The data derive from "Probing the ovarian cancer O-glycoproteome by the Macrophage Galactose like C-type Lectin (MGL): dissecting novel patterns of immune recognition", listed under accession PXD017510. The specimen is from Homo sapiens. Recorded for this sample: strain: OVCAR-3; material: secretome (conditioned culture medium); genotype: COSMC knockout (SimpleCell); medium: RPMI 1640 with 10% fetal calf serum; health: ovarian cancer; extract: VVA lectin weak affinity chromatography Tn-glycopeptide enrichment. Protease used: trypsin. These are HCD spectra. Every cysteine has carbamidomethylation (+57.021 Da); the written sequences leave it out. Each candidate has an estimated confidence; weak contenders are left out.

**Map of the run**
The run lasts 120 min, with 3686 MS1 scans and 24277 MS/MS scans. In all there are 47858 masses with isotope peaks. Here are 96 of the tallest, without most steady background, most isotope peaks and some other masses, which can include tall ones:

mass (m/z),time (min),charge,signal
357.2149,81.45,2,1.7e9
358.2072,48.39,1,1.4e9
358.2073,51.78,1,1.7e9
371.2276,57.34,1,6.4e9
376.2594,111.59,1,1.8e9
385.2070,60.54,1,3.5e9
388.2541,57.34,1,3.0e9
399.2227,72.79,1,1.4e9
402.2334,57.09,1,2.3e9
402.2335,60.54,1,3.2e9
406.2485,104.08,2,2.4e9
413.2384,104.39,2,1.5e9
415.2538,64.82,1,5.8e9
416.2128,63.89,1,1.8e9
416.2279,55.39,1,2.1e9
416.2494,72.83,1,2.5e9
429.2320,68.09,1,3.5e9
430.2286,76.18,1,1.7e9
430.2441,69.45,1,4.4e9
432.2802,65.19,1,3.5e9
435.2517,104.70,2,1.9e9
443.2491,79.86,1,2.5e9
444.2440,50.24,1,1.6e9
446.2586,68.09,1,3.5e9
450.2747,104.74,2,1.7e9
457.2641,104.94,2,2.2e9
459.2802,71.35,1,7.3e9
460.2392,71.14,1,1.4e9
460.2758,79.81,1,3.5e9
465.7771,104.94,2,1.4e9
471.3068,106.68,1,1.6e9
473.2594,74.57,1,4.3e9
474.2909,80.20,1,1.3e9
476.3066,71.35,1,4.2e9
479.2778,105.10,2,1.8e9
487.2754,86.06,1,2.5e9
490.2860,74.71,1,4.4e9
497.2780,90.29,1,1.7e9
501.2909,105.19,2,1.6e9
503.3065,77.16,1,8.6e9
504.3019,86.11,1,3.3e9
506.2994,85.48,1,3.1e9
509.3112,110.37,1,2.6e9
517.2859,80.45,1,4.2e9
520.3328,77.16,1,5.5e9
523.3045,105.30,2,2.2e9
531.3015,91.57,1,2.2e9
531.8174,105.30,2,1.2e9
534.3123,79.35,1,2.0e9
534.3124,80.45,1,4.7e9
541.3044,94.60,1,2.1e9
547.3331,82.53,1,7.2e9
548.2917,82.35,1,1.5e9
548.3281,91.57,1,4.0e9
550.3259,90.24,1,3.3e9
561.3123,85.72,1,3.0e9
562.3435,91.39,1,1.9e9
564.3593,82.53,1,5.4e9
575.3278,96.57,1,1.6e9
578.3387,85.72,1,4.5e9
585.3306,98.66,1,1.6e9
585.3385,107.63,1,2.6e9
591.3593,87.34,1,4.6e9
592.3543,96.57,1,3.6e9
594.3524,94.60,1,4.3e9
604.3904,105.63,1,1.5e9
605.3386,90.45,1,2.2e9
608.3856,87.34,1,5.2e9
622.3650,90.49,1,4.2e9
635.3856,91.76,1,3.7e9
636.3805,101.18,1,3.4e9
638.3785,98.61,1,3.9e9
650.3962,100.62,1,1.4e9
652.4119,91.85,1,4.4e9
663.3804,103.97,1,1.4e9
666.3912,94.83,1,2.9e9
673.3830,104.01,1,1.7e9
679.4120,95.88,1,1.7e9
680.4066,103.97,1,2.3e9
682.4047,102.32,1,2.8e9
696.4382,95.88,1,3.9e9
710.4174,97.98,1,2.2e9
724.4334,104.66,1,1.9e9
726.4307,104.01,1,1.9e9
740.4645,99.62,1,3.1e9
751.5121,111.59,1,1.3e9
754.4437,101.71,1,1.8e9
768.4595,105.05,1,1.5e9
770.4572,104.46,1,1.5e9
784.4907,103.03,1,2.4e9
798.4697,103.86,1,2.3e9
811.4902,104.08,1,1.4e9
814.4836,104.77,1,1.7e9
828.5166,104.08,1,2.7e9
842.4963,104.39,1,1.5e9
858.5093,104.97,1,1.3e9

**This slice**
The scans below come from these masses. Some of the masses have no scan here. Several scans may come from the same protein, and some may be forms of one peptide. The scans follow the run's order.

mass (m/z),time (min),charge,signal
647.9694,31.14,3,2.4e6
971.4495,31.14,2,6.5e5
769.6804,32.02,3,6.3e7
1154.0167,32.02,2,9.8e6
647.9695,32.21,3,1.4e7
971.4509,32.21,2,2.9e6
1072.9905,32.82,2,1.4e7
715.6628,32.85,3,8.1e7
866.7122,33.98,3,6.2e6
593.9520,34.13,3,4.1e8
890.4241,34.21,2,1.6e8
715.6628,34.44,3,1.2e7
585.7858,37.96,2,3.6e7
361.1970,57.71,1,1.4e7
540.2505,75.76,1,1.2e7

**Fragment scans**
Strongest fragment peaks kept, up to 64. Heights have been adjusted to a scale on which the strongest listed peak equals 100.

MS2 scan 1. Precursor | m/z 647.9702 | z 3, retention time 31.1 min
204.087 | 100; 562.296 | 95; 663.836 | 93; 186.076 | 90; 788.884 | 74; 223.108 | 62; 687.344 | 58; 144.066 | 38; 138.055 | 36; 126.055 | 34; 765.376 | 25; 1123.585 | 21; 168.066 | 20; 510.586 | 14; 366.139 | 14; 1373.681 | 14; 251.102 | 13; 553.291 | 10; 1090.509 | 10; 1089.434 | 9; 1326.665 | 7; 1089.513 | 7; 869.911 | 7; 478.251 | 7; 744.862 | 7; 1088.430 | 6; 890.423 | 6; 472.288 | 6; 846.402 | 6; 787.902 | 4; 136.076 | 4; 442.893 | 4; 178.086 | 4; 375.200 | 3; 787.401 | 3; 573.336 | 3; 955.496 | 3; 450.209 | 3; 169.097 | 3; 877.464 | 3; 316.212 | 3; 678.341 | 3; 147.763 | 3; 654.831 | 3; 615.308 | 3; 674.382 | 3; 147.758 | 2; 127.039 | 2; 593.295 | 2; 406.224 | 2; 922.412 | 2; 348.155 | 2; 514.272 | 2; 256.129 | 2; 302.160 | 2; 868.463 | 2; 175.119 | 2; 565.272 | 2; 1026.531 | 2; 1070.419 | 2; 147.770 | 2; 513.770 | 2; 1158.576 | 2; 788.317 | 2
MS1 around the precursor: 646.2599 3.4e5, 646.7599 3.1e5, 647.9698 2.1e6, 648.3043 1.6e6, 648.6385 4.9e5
Interpreted peaks: y1 = 175.119; y4 = 472.288; y5 = 573.336; y6 = 674.382; y7²⁺ = 406.224; y8 = 868.463; y9 = 955.496; y9²⁺ = 478.251; y10 = 1026.531; y10²⁺ = 513.770; y11 = 1123.585; y11²⁺ = 562.296; y11³⁺ = 375.200; b2 = 251.102; b3 = 348.155; y11-H2O²⁺ = 553.291; a2 = 223.108; oxonium HexNAc fragment = 138.055; oxonium HexNAc fragment = 144.066; oxonium HexNAc-2H2O = 168.066; oxonium HexNAc-H2O = 186.076; oxonium HexNAc = 204.087; oxonium HexHexNAc = 366.139; Y0²⁺ = 687.344; Y1²⁺ = 788.884; Y0 = 1373.681; internal-PA = 169.097; internal-PAS = 256.129; internal-PASGH = 450.209; immonium Y = 136.076; y10²⁺+i = 514.272
Leading candidate: SYPASGHTTPLSR with O-linked sugar of composition HexNAc2Hex1 (+568.212 Da) (unlocalised) - high, 90%
Source protein: Nidogen-2 (NID2, Q14112)

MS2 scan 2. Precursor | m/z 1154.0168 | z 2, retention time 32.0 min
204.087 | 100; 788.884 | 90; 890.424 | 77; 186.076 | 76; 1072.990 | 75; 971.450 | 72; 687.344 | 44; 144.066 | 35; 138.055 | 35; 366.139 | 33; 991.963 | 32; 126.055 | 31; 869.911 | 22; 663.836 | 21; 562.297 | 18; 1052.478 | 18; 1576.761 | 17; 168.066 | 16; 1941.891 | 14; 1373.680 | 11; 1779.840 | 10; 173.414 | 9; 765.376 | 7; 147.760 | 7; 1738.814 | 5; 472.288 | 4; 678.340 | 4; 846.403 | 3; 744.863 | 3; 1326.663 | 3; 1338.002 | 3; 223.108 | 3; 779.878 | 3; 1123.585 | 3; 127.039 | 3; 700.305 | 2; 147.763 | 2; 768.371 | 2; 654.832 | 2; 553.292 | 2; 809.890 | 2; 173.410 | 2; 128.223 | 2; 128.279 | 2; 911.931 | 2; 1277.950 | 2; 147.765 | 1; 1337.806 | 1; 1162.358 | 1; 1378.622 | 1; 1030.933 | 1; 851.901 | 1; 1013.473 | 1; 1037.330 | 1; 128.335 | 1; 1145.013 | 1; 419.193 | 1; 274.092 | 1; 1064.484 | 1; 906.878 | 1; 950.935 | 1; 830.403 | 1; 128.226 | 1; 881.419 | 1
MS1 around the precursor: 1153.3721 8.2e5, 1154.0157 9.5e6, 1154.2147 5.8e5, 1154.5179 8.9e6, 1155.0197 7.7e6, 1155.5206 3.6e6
Interpreted peaks: no assignments
Leading candidate: unidentified

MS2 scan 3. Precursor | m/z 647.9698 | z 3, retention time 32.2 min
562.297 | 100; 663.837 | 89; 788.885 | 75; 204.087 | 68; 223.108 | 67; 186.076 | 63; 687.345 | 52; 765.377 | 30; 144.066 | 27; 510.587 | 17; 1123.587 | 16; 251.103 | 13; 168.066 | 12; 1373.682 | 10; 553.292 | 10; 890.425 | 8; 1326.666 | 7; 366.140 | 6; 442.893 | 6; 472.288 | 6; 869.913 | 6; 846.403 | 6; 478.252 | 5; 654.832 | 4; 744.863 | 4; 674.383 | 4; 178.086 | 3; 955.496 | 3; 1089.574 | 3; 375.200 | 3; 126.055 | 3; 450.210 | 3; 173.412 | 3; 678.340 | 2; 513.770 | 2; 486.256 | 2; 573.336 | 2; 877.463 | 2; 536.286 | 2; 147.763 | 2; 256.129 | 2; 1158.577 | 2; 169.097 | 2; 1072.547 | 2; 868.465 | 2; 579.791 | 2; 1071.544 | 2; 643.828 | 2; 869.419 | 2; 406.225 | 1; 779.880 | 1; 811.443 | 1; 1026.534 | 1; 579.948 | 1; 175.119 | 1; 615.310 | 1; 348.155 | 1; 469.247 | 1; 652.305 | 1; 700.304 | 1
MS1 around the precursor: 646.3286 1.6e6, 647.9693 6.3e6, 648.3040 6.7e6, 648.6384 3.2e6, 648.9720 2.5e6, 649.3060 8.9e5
Interpreted peaks: y1 = 175.119; y4 = 472.288; y5 = 573.336; y6 = 674.383; y7 = 811.443; y7²⁺ = 406.225; y8 = 868.465; y9 = 955.496; y9²⁺ = 478.252; y10 = 1026.534; y10²⁺ = 513.770; y11 = 1123.587; y11²⁺ = 562.297; y11³⁺ = 375.200; y12²⁺ = 643.828; b2 = 251.103; b3 = 348.155; b7 = 700.304; y9-H2O²⁺ = 469.247; y11-H2O²⁺ = 553.292; a2 = 223.108; oxonium HexNAc fragment = 144.066; oxonium HexNAc-2H2O = 168.066; oxonium HexNAc-H2O = 186.076; oxonium HexNAc = 204.087; oxonium HexHexNAc = 366.140; Y0²⁺ = 687.345; Y1²⁺ = 788.885; Y0 = 1373.682; internal-PA = 169.097; internal-PAS = 256.129; internal-PASGH = 450.210
Leading candidate: SYPASGHTTPLSR and O-linked sugar of composition HexNAc2Hex1 (+568.212 Da), position not fixed by the fragments - high, 90%
Source protein: Nidogen-2 (NID2, Q14112)

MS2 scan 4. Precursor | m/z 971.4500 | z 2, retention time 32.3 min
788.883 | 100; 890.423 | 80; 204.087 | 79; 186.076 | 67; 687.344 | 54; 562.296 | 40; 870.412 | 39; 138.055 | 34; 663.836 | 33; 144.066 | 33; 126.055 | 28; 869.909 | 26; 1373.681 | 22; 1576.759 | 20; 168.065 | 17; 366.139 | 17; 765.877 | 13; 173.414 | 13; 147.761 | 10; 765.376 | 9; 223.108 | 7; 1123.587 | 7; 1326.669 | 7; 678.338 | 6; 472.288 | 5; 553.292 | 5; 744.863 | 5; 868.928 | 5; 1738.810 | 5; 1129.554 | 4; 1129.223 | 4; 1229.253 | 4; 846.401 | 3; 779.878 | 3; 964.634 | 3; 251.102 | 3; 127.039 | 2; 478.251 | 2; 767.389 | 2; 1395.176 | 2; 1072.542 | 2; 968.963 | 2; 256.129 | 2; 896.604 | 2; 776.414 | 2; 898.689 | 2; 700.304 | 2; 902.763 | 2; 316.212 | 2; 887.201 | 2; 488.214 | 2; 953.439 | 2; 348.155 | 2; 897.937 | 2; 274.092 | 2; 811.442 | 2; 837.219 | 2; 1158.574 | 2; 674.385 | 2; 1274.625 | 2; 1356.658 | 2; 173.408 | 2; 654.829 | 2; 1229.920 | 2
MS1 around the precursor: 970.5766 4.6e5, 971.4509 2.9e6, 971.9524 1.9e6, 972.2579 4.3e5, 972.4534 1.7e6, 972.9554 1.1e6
Interpreted peaks: y4 = 472.288; y6 = 674.385; y7 = 811.442; y9²⁺ = 478.251; y11 = 1123.587; y11²⁺ = 562.296; b2 = 251.102; b3 = 348.155; b7 = 700.304; y11-H2O²⁺ = 553.292; b5-H2O = 488.214; a2 = 223.108; oxonium HexNAc fragment = 138.055; oxonium HexNAc fragment = 144.066; oxonium HexNAc-2H2O = 168.065; oxonium HexNAc-H2O = 186.076; oxonium HexNAc = 204.087; oxonium HexHexNAc = 366.139; Y0²⁺ = 687.344; Y1²⁺ = 788.883; Y0 = 1373.681; Y1 = 1576.759; internal-PAS = 256.129
Leading candidate: SYPASGHTTPLSR with O-linked sugar of composition HexNAc2Hex1 (+568.212 Da); the site is not settled - high, 90%
Source protein: Nidogen-2 (NID2, Q14112)

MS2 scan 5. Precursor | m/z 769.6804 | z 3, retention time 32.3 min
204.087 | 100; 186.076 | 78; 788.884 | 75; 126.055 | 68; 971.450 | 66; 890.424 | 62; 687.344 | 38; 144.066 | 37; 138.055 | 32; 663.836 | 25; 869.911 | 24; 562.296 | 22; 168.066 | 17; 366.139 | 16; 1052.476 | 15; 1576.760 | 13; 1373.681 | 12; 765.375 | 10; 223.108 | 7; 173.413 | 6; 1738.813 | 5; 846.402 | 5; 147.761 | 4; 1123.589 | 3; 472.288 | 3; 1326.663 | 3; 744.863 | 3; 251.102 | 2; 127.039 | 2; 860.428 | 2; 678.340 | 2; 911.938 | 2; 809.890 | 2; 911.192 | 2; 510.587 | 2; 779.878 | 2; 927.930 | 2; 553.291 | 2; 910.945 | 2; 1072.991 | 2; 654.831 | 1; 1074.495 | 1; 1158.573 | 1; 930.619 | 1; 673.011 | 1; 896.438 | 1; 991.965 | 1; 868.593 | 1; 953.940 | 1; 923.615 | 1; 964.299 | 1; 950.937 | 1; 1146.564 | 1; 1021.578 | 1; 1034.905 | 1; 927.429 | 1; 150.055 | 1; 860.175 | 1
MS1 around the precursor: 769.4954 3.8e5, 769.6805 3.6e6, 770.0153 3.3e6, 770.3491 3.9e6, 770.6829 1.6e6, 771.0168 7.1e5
Interpreted peaks: no assignments
Leading candidate: no peptide assigned

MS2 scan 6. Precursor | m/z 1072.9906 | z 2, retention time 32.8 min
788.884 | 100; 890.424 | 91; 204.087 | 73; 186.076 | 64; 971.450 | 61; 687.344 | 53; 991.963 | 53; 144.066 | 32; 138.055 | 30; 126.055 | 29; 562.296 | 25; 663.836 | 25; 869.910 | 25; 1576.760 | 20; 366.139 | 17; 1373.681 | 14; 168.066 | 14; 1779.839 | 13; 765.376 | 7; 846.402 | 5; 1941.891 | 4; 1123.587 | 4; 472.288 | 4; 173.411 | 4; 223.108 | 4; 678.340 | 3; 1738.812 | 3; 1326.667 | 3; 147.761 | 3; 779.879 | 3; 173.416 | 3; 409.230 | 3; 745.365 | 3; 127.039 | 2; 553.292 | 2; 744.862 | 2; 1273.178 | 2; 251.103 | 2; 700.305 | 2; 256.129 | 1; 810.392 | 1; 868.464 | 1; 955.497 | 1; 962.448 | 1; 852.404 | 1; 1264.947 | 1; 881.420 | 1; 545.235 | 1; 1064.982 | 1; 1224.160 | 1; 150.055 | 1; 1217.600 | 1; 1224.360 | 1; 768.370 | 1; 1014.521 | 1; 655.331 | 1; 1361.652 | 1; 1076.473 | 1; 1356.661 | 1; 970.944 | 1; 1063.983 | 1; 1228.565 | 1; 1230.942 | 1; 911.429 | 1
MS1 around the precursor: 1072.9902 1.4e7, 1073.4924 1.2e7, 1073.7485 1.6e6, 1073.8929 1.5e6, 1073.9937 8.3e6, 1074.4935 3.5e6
Interpreted peaks: y4 = 472.288; y8 = 868.464; y9 = 955.497; y11 = 1123.587; y11²⁺ = 562.296; b2 = 251.103; b7 = 700.305; y11-H2O²⁺ = 553.292; b6-H2O = 545.235; a2 = 223.108; oxonium HexNAc fragment = 138.055; oxonium HexNAc fragment = 144.066; oxonium HexNAc-2H2O = 168.066; oxonium HexNAc-H2O = 186.076; oxonium HexNAc = 204.087; oxonium HexHexNAc = 366.139; Y0²⁺ = 687.344; Y1²⁺ = 788.884; Y0 = 1373.681; Y1 = 1576.760; internal-PAS = 256.129
Leading candidate: SYPASGHTTPLSR and O-linked sugar of composition HexNAc3Hex1 (+771.291 Da), position not fixed by the fragments - high, 90%
Source protein: Nidogen-2 (NID2, Q14112)

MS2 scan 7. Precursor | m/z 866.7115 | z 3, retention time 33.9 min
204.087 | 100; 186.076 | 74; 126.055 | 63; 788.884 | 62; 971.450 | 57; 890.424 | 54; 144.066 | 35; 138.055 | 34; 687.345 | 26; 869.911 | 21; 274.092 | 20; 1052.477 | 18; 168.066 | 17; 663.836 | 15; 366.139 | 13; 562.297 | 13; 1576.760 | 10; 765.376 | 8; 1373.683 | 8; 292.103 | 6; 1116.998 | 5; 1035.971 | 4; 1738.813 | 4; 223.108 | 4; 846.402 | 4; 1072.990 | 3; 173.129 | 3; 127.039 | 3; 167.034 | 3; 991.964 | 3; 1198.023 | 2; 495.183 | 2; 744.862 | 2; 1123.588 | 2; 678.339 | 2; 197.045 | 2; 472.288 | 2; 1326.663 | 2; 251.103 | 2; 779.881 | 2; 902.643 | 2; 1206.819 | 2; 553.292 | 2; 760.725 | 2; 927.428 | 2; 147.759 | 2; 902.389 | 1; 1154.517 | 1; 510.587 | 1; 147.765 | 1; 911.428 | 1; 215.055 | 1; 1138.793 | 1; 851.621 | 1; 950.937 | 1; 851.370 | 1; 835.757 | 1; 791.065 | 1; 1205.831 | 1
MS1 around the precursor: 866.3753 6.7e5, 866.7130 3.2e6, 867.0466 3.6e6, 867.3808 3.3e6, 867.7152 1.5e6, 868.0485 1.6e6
Interpreted peaks: no assignments
Leading candidate: not identified

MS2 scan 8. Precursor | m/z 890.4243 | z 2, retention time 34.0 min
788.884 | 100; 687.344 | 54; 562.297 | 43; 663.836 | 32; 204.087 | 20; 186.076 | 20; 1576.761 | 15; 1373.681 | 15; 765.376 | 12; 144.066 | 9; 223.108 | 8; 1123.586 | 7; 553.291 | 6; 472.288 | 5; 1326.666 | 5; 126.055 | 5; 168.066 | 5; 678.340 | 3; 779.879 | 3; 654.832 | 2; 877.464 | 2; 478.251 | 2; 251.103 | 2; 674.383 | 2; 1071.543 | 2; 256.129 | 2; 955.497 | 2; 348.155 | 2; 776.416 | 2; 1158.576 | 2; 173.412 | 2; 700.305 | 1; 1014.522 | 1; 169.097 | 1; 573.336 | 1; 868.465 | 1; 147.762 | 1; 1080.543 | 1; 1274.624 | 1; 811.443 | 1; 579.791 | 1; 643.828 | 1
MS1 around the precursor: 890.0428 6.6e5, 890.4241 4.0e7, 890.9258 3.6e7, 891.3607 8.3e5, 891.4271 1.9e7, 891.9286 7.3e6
Interpreted peaks: no assignments
Leading candidate: none found

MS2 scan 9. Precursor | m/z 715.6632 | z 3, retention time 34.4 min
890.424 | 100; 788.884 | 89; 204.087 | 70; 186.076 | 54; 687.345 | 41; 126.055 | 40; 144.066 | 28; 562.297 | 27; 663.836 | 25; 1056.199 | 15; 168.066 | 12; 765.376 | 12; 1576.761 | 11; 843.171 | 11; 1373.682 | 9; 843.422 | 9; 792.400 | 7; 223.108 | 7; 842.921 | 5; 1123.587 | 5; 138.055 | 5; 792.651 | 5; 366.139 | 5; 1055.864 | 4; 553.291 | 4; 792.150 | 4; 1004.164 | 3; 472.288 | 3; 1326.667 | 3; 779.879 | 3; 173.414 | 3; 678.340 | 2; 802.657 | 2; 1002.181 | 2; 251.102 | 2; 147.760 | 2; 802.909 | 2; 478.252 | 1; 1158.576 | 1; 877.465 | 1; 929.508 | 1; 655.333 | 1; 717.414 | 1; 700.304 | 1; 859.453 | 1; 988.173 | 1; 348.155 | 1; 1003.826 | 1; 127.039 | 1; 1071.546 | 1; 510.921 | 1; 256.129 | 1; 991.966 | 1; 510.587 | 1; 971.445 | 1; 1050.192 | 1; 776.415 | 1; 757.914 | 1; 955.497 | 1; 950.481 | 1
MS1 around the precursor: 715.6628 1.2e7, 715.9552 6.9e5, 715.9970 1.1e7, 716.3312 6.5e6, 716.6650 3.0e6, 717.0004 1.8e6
Interpreted peaks: y4 = 472.288; y9 = 955.497; y9²⁺ = 478.252; y11 = 1123.587; y11²⁺ = 562.297; b2 = 251.102; b3 = 348.155; b7 = 700.304; y11-H2O²⁺ = 553.291; a2 = 223.108; oxonium HexNAc fragment = 138.055; oxonium HexNAc fragment = 144.066; oxonium HexNAc-2H2O = 168.066; oxonium HexNAc-H2O = 186.076; oxonium HexNAc = 204.087; oxonium HexHexNAc = 366.139; Y0²⁺ = 687.345; Y1²⁺ = 788.884; Y0 = 1373.682; Y1 = 1576.761; internal-PAS = 256.129
Leading candidate: SYPASGHTTPLSR, carrying O-linked sugar of composition HexNAc3Hex1 (+771.291 Da) at an undetermined site - high, 90%
Source protein: Nidogen-2 (NID2, Q14112)

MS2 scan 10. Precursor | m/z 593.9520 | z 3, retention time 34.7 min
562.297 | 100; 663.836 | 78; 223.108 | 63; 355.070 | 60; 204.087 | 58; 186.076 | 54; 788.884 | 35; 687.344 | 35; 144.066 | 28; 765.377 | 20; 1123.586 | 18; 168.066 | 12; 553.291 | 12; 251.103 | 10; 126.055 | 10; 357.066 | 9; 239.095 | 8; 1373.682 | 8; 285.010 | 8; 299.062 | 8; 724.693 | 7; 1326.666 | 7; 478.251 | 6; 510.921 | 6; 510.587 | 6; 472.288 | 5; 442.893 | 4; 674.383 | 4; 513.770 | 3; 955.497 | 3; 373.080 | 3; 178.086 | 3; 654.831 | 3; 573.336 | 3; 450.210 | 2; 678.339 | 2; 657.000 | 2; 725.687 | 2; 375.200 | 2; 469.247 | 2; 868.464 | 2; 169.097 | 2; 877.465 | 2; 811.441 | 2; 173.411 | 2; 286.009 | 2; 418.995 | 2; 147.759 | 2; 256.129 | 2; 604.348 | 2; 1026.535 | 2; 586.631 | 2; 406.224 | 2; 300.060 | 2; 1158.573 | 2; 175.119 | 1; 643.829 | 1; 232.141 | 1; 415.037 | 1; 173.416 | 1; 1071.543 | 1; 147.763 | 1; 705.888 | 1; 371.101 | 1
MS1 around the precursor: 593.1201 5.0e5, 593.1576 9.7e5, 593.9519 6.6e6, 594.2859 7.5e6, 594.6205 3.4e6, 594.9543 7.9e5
Interpreted peaks: no assignments
Leading candidate: no reliable match

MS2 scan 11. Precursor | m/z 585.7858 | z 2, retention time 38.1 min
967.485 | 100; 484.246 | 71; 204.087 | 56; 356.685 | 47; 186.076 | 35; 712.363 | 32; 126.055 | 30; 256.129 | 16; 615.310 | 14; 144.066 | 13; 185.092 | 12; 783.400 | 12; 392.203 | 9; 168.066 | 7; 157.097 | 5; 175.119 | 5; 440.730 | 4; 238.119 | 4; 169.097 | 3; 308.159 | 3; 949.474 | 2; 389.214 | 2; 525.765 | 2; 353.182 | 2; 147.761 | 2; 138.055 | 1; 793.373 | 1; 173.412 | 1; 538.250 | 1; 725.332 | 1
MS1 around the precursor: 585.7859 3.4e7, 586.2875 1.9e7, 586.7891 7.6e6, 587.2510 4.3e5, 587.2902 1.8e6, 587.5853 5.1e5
Interpreted peaks: y1 = 175.119; y3 = 389.214; y5 = 615.310; y5²⁺ = 308.159; y6 = 712.363; y6²⁺ = 356.685; y7 = 783.400; y7²⁺ = 392.203; y8²⁺ = 440.730; b4-H2O = 538.250
Leading candidate: S[HexNAc]PAPPEVDR - high, 90%
Source protein: Nidogen-2 (NID2, Q14112)

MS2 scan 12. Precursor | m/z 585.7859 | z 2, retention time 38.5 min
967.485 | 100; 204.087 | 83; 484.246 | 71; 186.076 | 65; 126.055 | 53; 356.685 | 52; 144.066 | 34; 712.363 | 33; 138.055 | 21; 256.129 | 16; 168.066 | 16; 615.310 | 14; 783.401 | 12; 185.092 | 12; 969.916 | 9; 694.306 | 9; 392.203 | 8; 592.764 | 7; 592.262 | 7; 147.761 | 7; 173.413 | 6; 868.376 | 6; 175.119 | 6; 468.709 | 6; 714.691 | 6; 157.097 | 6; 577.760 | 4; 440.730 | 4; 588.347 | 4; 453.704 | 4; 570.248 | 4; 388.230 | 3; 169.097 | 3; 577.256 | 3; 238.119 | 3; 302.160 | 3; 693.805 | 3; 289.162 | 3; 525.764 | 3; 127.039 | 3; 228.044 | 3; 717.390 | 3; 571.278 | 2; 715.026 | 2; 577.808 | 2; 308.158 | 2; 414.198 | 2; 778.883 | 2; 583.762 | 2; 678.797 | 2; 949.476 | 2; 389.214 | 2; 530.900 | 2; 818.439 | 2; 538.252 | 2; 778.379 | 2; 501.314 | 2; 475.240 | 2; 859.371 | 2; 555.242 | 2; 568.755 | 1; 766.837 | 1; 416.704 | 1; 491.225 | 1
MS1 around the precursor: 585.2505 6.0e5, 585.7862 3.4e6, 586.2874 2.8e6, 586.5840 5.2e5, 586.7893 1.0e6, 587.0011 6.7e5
Interpreted peaks: y1 = 175.119; y3 = 389.214; y5 = 615.310; y5²⁺ = 308.158; y6 = 712.363; y6²⁺ = 356.685; y7 = 783.401; y7²⁺ = 392.203; y8²⁺ = 440.730; b2 = 185.092; b3 = 256.129; b3-H2O = 238.119; a2 = 157.097; oxonium HexNAc fragment = 138.055; oxonium HexNAc fragment = 144.066; oxonium HexNAc-2H2O = 168.066; oxonium HexNAc-H2O = 186.076; oxonium HexNAc = 204.087; Y0²⁺ = 484.246; Y0 = 967.485; internal-PA = 169.097; internal-PPEVD = 538.252
Leading candidate: S[Glycan:O-HexNAc1]PAPPEVDR - high, 90%
Source protein: Nidogen-2 (NID2, Q14112)

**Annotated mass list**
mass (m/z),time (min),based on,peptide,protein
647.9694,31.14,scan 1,"SYPASGHTTPLSR plus O-linked sugar of composition HexNAc2Hex1 (+568.212 Da), site not determined",NID2
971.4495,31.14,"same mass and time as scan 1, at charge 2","SYPASGHTTPLSR, carrying O-linked sugar of composition HexNAc2Hex1 (+568.212 Da) at an undetermined site",NID2
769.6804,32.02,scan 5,unknown,-
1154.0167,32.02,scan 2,unknown,-
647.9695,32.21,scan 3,"SYPASGHTTPLSR plus O-linked sugar of composition HexNAc2Hex1 (+568.212 Da), site not determined",NID2
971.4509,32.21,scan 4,SYPASGHTTPLSR with O-linked sugar of composition HexNAc2Hex1 (+568.212 Da) (unlocalised),NID2
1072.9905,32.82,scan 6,SYPASGHTTPLSR with O-linked sugar of composition HexNAc3Hex1 (+771.291 Da) (unlocalised),NID2
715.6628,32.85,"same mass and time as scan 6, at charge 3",SYPASGHTTPLSR with O-linked sugar of composition HexNAc3Hex1 (+771.291 Da); the site is not settled,NID2
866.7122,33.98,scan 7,unknown,-
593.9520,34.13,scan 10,unknown,-
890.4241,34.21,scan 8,unknown,-
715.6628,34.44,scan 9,"SYPASGHTTPLSR plus O-linked sugar of composition HexNAc3Hex1 (+771.291 Da), site not determined",NID2
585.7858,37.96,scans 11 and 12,S[Glycan:O-HexNAc1]PAPPEVDR,NID2
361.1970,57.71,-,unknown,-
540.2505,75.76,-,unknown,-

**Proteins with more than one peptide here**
- Scans 1, 3, 4, 6, 9, 11 and 12: 2 peptides of Nidogen-2 (NID2, Q14112). These scans cover residues 393-401 and 448-460 of its 1375 residues.